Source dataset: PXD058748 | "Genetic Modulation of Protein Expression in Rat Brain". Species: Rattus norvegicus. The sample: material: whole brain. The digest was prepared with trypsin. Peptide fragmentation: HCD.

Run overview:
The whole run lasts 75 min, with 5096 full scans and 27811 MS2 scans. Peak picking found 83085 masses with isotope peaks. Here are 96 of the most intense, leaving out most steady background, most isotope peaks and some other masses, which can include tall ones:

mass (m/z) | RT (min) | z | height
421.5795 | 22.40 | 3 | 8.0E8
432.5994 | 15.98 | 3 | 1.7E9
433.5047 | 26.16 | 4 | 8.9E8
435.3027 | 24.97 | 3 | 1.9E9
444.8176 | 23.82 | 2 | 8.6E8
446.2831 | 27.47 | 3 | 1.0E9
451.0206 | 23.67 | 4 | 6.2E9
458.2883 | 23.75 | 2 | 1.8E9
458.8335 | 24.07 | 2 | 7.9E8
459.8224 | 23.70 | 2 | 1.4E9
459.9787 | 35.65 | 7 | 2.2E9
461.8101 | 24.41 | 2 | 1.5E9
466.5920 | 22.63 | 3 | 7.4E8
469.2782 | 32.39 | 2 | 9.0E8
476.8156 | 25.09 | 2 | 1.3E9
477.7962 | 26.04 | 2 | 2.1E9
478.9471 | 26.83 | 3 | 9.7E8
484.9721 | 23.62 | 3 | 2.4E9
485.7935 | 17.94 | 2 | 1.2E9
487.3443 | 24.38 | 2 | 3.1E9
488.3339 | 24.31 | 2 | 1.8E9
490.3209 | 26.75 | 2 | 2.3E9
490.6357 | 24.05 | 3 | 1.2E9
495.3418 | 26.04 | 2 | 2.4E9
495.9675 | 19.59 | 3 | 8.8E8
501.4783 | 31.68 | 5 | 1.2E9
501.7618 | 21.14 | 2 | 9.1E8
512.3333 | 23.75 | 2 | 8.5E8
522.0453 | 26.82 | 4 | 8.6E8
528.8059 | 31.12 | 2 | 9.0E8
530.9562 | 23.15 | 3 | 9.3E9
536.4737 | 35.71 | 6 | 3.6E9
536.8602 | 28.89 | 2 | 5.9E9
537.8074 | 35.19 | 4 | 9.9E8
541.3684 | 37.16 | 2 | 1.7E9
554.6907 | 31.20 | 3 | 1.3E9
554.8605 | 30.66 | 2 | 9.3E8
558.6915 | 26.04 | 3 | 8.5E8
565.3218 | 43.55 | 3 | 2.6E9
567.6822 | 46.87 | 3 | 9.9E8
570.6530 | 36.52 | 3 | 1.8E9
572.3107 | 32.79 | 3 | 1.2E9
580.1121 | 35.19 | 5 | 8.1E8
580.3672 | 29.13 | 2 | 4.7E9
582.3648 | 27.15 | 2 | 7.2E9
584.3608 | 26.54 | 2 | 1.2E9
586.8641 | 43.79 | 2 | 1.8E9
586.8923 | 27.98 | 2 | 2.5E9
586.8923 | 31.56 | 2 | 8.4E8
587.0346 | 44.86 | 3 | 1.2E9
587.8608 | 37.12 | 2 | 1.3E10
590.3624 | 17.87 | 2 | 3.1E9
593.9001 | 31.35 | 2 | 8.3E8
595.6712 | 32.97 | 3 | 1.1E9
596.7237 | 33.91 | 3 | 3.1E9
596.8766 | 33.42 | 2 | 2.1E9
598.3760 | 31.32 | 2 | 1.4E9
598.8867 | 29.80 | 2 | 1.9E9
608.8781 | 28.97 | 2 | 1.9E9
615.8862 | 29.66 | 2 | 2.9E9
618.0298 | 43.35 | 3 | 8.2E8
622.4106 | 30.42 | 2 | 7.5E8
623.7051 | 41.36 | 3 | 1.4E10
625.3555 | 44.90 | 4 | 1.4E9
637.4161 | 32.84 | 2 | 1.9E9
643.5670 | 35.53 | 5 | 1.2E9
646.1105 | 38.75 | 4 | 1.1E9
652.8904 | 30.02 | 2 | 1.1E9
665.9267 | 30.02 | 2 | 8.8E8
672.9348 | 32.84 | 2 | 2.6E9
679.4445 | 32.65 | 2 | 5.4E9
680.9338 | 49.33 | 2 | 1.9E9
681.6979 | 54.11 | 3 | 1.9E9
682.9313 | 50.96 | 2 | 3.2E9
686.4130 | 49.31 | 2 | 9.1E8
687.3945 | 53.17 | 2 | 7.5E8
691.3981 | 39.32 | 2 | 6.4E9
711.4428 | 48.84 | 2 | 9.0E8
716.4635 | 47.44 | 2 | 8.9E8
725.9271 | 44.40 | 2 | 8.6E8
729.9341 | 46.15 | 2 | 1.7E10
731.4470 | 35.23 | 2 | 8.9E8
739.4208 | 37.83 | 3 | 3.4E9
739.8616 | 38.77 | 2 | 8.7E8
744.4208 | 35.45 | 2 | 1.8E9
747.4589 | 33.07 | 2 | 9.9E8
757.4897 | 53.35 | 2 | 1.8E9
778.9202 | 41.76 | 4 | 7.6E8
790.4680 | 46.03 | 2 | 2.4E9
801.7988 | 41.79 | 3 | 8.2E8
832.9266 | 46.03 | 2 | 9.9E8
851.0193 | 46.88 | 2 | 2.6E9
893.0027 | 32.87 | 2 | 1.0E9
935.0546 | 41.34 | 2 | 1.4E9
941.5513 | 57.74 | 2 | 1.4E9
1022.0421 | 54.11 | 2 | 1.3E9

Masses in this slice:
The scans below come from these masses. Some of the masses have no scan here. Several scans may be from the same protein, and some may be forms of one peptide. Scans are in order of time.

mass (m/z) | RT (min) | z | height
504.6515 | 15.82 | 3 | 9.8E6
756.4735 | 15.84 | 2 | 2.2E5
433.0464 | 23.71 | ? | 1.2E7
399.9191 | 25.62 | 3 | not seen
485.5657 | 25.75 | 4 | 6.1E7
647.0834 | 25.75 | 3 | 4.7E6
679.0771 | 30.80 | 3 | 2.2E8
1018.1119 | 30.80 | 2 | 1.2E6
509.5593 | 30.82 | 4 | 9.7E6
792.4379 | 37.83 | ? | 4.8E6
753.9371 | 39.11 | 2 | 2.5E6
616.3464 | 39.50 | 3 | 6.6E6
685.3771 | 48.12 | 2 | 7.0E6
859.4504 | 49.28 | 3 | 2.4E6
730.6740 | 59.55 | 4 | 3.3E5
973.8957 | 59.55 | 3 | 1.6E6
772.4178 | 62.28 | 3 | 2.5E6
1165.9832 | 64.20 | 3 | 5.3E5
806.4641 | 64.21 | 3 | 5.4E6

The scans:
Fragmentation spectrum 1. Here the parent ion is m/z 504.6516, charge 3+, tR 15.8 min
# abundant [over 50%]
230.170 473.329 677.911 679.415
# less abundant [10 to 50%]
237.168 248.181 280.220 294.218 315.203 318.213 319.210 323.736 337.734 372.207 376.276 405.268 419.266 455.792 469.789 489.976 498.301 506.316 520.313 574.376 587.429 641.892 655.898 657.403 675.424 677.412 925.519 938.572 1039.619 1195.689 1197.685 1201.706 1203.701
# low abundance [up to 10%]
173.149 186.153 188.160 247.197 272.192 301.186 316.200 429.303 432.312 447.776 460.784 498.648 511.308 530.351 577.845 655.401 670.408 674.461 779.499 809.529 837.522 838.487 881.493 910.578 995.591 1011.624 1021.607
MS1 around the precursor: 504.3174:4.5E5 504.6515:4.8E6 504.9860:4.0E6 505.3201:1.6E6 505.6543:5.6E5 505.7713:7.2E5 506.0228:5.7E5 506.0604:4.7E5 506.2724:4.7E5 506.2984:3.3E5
Peaks accounted for:
376.276,y1 +K[+229.1629]
473.329,y2 +P
237.168,y2++
574.376,y3 +T
675.424,y4 +T
838.487,y5 +Y
925.519,y6 +S
587.429,b1 +[+229.1629]-K[+229.1629]
294.218,b1++
674.461,b2 +S
337.734,b2++
837.522,b3 +Y
419.266,b3++
938.572,b4 +T
469.789,b4++
1039.619,b5 +T
520.313,b5++
460.784,b4-H2O++
1021.607,b5-H2O
511.308,b5-H2O++
809.529,a3
910.578,a4
1011.624,a5
498.648,parent-H2O+++
230.170,tag ion
Plausible peptides:
1. [+229.1629]-K[+229.1629]SYTTPK[+229.1629] [0.99]

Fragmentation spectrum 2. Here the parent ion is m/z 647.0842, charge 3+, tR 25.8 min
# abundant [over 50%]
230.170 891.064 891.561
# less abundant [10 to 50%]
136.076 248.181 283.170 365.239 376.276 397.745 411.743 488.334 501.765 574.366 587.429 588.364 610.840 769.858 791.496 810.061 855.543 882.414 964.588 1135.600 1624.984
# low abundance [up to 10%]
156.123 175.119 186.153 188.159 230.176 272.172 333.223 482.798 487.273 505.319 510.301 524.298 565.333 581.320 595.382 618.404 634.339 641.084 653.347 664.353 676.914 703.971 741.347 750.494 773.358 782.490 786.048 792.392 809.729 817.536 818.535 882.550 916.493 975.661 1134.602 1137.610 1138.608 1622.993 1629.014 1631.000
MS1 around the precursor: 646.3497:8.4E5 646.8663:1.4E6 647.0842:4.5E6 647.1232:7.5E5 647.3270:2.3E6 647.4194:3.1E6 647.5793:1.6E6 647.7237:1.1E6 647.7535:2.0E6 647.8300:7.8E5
Peaks accounted for:
376.276,y1 +K[+229.1629]
505.319,y2 +E
618.404,y3 +L
975.661,y4 +K[+229.1629]
488.334,y4++
595.382,y6++ +VD
676.914,y7++ +Y
587.429,b1 +[+229.1629]-K[+229.1629]
750.494,b2 +Y
964.588,b4 +VD
482.798,b4++
782.490,b7++ +K[+229.1629]LE
641.084,parent-H2O+++
136.076,imm(Y)
230.170,tag ion
Plausible peptides:
1. [+229.1629]-K[+229.1629]YVDK[+229.1629]LEK[+229.1629] [0.99]

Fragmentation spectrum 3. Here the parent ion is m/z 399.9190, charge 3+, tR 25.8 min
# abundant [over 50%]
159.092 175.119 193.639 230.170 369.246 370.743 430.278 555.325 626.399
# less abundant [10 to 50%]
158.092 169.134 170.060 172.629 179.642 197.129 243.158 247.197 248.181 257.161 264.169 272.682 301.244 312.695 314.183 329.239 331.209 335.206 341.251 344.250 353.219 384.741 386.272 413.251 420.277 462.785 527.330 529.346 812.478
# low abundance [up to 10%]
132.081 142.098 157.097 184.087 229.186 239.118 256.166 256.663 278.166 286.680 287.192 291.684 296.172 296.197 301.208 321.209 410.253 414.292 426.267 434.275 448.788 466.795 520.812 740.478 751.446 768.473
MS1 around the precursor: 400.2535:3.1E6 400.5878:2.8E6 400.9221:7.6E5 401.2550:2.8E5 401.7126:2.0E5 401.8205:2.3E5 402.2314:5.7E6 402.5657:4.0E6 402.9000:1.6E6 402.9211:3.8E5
Peaks accounted for:
175.119,y1 +R
331.209,y3 +GV
430.278,y4 +V
529.346,y5 +V
626.399,y6 +P
812.478,y7 +W
386.272,b1 +[+229.1629]-R
193.639,b1++
286.680,b2++ +W
335.206,b3++ +P
768.473,b4 +V
384.741,b4++
434.275,b5++ +V
462.785,b6++ +G
158.092,y1-NH3
257.161,y2-NH3
314.183,y3-NH3
413.251,y4-NH3
256.663,y5-NH3++
555.325,b2-NH3
278.166,b2-NH3++
751.446,b4-NH3
740.478,a4
157.097,int. VG
169.134,int. PV-CO
197.129,int. PV
256.166,int. VVG
296.197,int. PVV
353.219,int. PVVG
159.092,imm(W)
230.170,tag ion
Plausible peptides:
1. [+229.1629]-RWPVVGVR [0.99]

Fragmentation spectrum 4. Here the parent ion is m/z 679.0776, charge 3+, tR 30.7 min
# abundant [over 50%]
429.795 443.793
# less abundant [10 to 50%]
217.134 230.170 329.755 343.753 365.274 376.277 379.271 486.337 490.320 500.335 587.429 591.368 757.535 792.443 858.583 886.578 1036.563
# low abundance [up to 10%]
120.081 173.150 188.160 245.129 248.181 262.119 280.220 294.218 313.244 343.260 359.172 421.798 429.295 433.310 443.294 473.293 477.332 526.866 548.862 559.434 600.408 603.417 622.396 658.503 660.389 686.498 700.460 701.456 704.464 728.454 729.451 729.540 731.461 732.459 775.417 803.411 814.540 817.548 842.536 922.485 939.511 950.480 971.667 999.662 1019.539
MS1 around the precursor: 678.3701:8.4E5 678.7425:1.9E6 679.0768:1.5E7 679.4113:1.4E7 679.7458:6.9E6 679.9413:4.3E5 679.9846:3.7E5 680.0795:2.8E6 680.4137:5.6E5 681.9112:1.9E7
Peaks accounted for:
376.277,y1 +K[+229.1629]
490.320,y2 +N
591.368,y3 +T
792.443,y5 +NS
939.511,y6 +F
1036.563,y7 +P
587.429,b1 +[+229.1629]-K[+229.1629]
294.218,b1++
686.498,b2 +V
343.753,b2++
757.535,b3 +A
379.271,b3++
886.578,b4 +E
443.793,b4++
999.662,b5 +I
500.335,b5++
548.862,b6++ +P
622.396,b7++ +F
473.293,y2-NH3
660.389,y4-H2O
775.417,y5-NH3
922.485,y6-NH3
1019.539,y7-NH3
559.434,a1
658.503,a2
729.540,a3
858.583,a4
971.667,a5
217.134,int. PF-CO
245.129,int. PF
262.119,int. FN
359.172,int. PFN
120.081,imm(F)
230.170,tag ion
Plausible peptides:
1. [+229.1629]-K[+229.1629]VAEIPFNSTNK[+229.1629] [0.99]

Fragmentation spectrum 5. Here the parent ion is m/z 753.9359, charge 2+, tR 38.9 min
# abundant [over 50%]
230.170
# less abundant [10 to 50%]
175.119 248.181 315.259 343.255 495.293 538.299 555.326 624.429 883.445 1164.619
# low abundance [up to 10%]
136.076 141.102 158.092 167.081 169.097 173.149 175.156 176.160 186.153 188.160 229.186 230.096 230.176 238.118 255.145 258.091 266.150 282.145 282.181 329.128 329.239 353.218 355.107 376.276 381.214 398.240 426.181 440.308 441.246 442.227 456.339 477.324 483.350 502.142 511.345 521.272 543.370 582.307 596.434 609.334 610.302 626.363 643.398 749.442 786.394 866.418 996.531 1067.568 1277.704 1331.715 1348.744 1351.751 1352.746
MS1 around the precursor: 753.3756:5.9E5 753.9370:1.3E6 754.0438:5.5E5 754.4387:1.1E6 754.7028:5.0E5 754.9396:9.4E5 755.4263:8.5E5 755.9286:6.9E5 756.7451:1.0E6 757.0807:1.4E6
Peaks accounted for:
175.119,y1 +R
555.326,y5
626.363,y6 +A
786.394,y7 +C[+57.0215]
883.445,y8 +P
442.227,y8++
996.531,y9 +L
1067.568,y10 +A
1164.619,y11 +P
343.255,b1 +[+229.1629]-L
440.308,b2 +P
511.345,b3 +A
624.429,b4 +L
158.092,y1-NH3
441.246,y4-NH3
538.299,y5-NH3
609.334,y6-NH3
866.418,y8-NH3
315.259,a1
483.350,a3
596.434,a4
141.102,int. PA-CO
169.097,int. PA
230.096,int. PC[+57.0215]-CO
258.091,int. PC[+57.0215]
266.150,int. APP
282.145,int. PPS
282.181,int. PAL
329.128,int. PC[+57.0215]A
381.214,int. PPSV
426.181,int. PC[+57.0215]AP
610.302,int. PALPC[+57.0215]A
230.170,tag ion
Plausible peptides:
1. [+229.1629]-LPALPC[+57.0215]APPSVR [0.99]

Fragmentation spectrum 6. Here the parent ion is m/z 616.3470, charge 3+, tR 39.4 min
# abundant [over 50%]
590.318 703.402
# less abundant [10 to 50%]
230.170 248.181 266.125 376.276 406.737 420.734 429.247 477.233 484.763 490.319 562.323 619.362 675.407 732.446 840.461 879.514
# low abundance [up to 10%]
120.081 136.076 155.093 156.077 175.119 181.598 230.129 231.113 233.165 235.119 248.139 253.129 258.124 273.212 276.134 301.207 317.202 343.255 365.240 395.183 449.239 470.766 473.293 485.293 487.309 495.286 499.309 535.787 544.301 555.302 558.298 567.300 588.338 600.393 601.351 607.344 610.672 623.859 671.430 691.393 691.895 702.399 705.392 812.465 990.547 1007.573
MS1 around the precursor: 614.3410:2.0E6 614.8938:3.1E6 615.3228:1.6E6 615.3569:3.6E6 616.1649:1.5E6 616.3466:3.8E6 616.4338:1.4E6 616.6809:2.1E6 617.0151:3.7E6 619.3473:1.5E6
Peaks accounted for:
376.276,y1 +K[+229.1629]
490.319,y2 +N
619.362,y3 +E
732.446,y4 +I
879.514,y5 +F
1007.573,y6 +Q
317.202,b1 +[+229.1629]-S
477.233,b2 +C[+57.0215]
590.318,b3 +L
703.402,b4 +L
840.461,b5 +H
420.734,b5++
484.763,b6++ +Q
558.298,b7++ +F
473.293,y2-NH3
601.351,y3-H2O
990.547,y6-NH3
495.286,y6-H2O++
449.239,a2
562.323,a3
675.407,a4
812.465,a5
610.672,parent-NH3+++
248.139,int. QF-CO
266.125,int. HQ
276.134,int. QF
120.081,imm(F)
230.170,tag ion
Plausible peptides:
1. [+229.1629]-SC[+57.0215]LLHQFIENK[+229.1629] [0.99]

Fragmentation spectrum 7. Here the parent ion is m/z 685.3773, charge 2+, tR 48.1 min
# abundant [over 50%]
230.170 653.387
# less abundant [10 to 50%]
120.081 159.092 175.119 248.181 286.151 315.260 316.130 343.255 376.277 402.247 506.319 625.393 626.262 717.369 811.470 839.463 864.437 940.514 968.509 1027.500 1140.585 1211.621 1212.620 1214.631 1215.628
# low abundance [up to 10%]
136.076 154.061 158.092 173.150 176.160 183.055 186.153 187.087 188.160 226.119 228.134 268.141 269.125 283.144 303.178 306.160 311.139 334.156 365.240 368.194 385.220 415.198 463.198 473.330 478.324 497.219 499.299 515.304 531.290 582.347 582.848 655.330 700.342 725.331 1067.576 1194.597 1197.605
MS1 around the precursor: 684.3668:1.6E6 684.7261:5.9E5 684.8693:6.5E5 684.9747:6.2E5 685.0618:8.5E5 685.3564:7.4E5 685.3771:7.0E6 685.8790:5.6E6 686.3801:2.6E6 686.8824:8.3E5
Peaks accounted for:
175.119,y1 +R
303.178,y2 +Q
402.247,y3 +V
531.290,y4 +E
717.369,y5 +W
864.437,y6 +F
1027.500,y7 +Y
343.255,b1 +[+229.1629]-I
506.319,b2 +Y
653.387,b3 +F
839.463,b4 +W
968.509,b5 +E
1067.576,b6 +V
158.092,y1-NH3
286.151,y2-NH3
385.220,y3-NH3
700.342,y5-NH3
315.260,a1
478.324,a2
625.393,a3
811.470,a4
940.514,a5
228.134,int. VQ
283.144,int. YF-CO
306.160,int. FW-CO
311.139,int. YF
316.130,int. WE
334.156,int. FW
415.198,int. WEV
463.198,int. FWE
497.219,int. YFW
626.262,int. YFWE
120.081,imm(F)
136.076,imm(Y)
159.092,imm(W)
230.170,tag ion
Plausible peptides:
1. [+229.1629]-IYFWEVQR [0.99]

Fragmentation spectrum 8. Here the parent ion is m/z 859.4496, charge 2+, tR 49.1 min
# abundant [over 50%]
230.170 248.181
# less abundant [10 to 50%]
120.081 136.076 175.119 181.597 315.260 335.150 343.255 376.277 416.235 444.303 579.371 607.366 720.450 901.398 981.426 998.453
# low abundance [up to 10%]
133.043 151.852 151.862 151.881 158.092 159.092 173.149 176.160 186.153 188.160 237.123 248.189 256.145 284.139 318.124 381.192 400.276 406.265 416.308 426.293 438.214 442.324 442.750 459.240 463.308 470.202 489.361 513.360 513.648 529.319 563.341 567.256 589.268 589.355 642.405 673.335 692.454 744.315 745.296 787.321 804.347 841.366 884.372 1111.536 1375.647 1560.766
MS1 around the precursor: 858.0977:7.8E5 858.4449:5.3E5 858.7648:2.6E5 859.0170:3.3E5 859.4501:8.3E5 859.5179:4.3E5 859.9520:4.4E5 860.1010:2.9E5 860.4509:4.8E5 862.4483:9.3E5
Peaks accounted for:
175.119,y1 +R
335.150,y2 +C[+57.0215]
804.347,y6
901.398,y7 +P
998.453,y8 +P
1111.536,y9 +L
1375.647,y11 +TY
343.255,b1 +[+229.1629]-L
444.303,b2 +T
607.366,b3 +Y
720.450,b4 +L
158.092,y1-NH3
318.124,y2-NH3
787.321,y6-NH3
884.372,y7-NH3
981.426,y8-NH3
426.293,b2-H2O
589.355,b3-H2O
315.260,a1
416.308,a2
579.371,a3
692.454,a4
256.145,int. PW-CO
284.139,int. PW
381.192,int. PPW
438.214,int. PPWG
470.202,int. PWGE
567.256,int. PPWGE
133.043,imm(C(cam))
136.076,imm(Y)
159.092,imm(W)
230.170,tag ion
Plausible peptides:
1. [+229.1629]-LTYLPPPWGEC[+57.0215]R [0.99]

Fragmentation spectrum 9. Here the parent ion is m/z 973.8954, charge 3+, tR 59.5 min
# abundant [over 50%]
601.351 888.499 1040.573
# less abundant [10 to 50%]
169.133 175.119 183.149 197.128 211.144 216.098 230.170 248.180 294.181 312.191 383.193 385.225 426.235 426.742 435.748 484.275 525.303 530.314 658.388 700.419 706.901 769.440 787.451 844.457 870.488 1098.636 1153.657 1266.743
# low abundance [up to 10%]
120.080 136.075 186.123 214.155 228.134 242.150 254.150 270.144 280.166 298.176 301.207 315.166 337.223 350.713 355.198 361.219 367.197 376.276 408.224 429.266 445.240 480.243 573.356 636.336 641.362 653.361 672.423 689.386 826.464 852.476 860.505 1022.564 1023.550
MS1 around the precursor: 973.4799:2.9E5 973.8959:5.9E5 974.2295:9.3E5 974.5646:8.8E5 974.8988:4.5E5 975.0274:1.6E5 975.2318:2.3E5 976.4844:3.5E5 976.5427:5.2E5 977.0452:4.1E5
Peaks accounted for:
175.119,y1 +R
361.219,y3 +SV
658.388,y6 +PVT
844.457,y8 +GE
1040.573,y10 +PV
1153.657,y11 +L
1266.743,y12 +L
301.207,b1 +[+229.1629]-A
429.266,b3 +GA
530.314,b4 +T
601.351,b5 +A
700.419,b6 +V
787.451,b7 +S
888.499,b8 +T
1098.636,b10 +PL
445.240,y4-NH3
641.362,y6-NH3
1022.564,y10-H2O
1023.550,y10-NH3
769.440,b7-H2O
870.488,b8-H2O
573.356,a5
672.423,a6
860.505,a8
169.133,int. PV-CO
183.149,int. PL-CO
197.128,int. PV
211.144,int. PL
214.155,int. QI-CO
216.098,int. TN
228.134,int. VQ
242.150,int. QI
254.150,int. PVG
280.166,int. PVT-H2O
294.181,int. TPL-H2O
298.176,int. PVT
312.191,int. TPL
315.166,int. TNV
383.193,int. PVGE
426.235,int. PLTN
480.243,int. PVGEP
484.275,int. PVTSV
525.303,int. PLTNV
653.361,int. PLTNVQ
230.170,tag ion
Plausible peptides:
1. [+229.1629]-AGATAVSTPLTNVQILLPVGEPVTSVR [0.99]

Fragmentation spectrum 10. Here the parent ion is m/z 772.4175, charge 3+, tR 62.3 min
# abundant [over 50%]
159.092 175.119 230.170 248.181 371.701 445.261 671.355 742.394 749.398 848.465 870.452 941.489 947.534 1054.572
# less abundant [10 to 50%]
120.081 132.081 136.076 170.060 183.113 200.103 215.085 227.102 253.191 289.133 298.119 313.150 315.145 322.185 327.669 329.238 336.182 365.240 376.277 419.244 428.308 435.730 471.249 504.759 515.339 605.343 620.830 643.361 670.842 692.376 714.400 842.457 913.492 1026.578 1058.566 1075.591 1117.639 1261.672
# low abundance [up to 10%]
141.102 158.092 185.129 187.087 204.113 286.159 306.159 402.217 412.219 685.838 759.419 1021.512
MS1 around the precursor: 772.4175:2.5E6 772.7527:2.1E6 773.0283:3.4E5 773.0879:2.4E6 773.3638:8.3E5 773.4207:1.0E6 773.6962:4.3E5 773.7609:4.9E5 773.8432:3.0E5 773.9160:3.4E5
Peaks accounted for:
175.119,y1 +R
306.159,y2 +M
419.244,y3 +I
605.343,y5 +SV
692.376,y6 +S
749.398,y7 +G
848.465,y8 +V
947.534,y9 +V
1075.591,y10 +Q
1261.672,y11 +W
445.261,b2 +[+229.1629]-TN
671.355,b4 +PE
742.394,b5 +A
870.452,b6 +Q
941.489,b7 +A
1054.572,b8 +L
158.092,y1-NH3
289.133,y2-NH3
402.217,y3-NH3
1058.566,y10-NH3
714.400,y13-H2O++
643.361,a4
842.457,a6
913.492,a7
1026.578,a8
185.129,int. AL
200.103,int. AQ
227.102,int. PE
315.145,int. WQ
159.092,imm(W)
230.170,tag ion
Plausible peptides:
1. [+229.1629]-TNPEAQALWQVVGSSVIMR [0.99]

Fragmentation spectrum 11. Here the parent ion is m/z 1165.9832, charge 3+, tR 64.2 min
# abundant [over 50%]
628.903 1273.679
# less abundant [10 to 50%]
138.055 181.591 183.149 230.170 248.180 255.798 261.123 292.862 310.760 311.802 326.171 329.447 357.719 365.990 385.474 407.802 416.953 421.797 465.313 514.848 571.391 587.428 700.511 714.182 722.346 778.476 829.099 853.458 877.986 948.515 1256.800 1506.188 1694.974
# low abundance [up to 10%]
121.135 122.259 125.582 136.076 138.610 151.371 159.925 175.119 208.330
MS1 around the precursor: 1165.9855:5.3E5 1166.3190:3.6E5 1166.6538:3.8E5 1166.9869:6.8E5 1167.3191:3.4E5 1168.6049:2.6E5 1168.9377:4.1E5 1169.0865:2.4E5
Peaks accounted for:
175.119,y1 +R
722.346,y6
948.515,y8 +LL
1273.679,y11 +PLD
587.428,b1 +[+229.1629]-K[+229.1629]
700.511,b2 +L
421.797,b4++ +AA
465.313,b5++ +S
514.848,b6++ +V
571.391,b7++ +L
1256.800,b8 +D
628.903,b8++
778.476,b11++ +ALD
261.123,int. PY
326.171,int. LDP
136.076,imm(Y)
230.170,tag ion
Plausible peptides:
1. [+229.1629]-K[+229.1629]LAASVLDALDSPGPTLDPLDLLPYSEAR [0.90]

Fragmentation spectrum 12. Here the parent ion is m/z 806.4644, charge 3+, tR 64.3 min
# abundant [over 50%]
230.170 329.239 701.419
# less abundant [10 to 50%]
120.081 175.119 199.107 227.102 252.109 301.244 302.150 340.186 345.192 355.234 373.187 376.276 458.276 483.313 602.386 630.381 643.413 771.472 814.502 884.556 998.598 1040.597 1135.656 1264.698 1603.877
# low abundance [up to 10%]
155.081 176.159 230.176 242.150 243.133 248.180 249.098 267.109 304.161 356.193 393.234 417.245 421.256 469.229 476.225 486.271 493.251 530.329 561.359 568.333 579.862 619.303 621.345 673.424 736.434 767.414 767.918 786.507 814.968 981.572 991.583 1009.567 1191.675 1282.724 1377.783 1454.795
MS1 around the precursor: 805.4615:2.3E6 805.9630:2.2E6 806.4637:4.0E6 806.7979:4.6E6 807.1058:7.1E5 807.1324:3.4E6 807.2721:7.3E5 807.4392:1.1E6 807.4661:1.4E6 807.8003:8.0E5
Peaks accounted for:
175.119,y1 +R
304.161,y2 +E
417.245,y3 +I
530.329,y4 +L
643.413,y5 +L
771.472,y6 +Q
884.556,y7 +L
998.598,y8 +N
1135.656,y9 +H
568.333,y9++
1264.698,y10 +E
1377.783,y11 +L
1603.877,y13 +PE
329.239,b1 +[+229.1629]-V
483.313,b3 +PG
630.381,b4 +F
701.419,b5 +A
814.502,b6 +L
1040.597,b8 +PE
1282.724,b10 +LE
767.414,b12++ +HN
981.572,y8-NH3
301.244,a1
602.386,a4
673.424,a5
786.507,a6
155.081,int. PG
199.107,int. PE-CO
227.102,int. PE
242.150,int. LQ
243.133,int. EL
249.098,int. EH-H2O
252.109,int. HN
267.109,int. EH
302.150,int. PGF
340.186,int. LPE
355.234,int. LQL
356.193,int. NLQ
373.187,int. PGFA
469.229,int. PELE
486.271,int. PGFAL
493.251,int. HNLQ
120.081,imm(F)
230.170,tag ion
767.918,b12++ 13C
Plausible peptides:
1. [+229.1629]-VPGFALPELEHNLQLLIER [0.99]

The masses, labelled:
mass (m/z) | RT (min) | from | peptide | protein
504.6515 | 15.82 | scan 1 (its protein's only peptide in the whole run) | [+229.1629]-K[+229.1629]SYTTPK[+229.1629] | Rps27a (rests on one peptide)
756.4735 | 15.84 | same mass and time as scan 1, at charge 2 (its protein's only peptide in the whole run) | [+229.1629]-K[+229.1629]SYTTPK[+229.1629] | Rps27a (rests on one peptide)
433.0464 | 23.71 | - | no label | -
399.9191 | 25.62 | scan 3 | [+229.1629]-RWPVVGVR | Gpd2
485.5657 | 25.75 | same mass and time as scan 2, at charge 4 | [+229.1629]-K[+229.1629]YVDK[+229.1629]LEK[+229.1629] | Usp5
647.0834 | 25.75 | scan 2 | [+229.1629]-K[+229.1629]YVDK[+229.1629]LEK[+229.1629] | Usp5
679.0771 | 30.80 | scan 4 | [+229.1629]-K[+229.1629]VAEIPFNSTNK[+229.1629] | Atp1a3 (or a close relative)
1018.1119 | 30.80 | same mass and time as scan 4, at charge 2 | [+229.1629]-K[+229.1629]VAEIPFNSTNK[+229.1629] | Atp1a3 (or a close relative)
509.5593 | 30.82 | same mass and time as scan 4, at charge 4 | [+229.1629]-K[+229.1629]VAEIPFNSTNK[+229.1629] | Atp1a3 (or a close relative)
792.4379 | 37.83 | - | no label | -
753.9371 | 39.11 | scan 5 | [+229.1629]-LPALPC[+57.0215]APPSVR | Islr2
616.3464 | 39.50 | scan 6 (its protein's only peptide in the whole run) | [+229.1629]-SC[+57.0215]LLHQFIENK[+229.1629] | Rab4b (rests on one peptide)
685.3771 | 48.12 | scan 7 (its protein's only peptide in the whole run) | [+229.1629]-IYFWEVQR | Sdk2 (rests on one peptide)
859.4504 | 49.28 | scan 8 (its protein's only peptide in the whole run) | [+229.1629]-LTYLPPPWGEC[+57.0215]R | Asic2 (rests on one peptide)
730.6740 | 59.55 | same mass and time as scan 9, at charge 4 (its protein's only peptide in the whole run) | [+229.1629]-AGATAVSTPLTNVQILLPVGEPVTSVR | Fcho1 (rests on one peptide)
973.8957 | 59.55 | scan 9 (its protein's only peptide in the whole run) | [+229.1629]-AGATAVSTPLTNVQILLPVGEPVTSVR | Fcho1 (rests on one peptide)
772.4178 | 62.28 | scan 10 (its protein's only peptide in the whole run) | [+229.1629]-TNPEAQALWQVVGSSVIMR | Lgals3bp (rests on one peptide)
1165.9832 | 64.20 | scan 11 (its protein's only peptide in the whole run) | [+229.1629]-K[+229.1629]LAASVLDALDSPGPTLDPLDLLPYSEAR | Zc3h7b (rests on one peptide)
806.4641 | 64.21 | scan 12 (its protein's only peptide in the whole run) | [+229.1629]-VPGFALPELEHNLQLLIER | Tfip11 (rests on one peptide)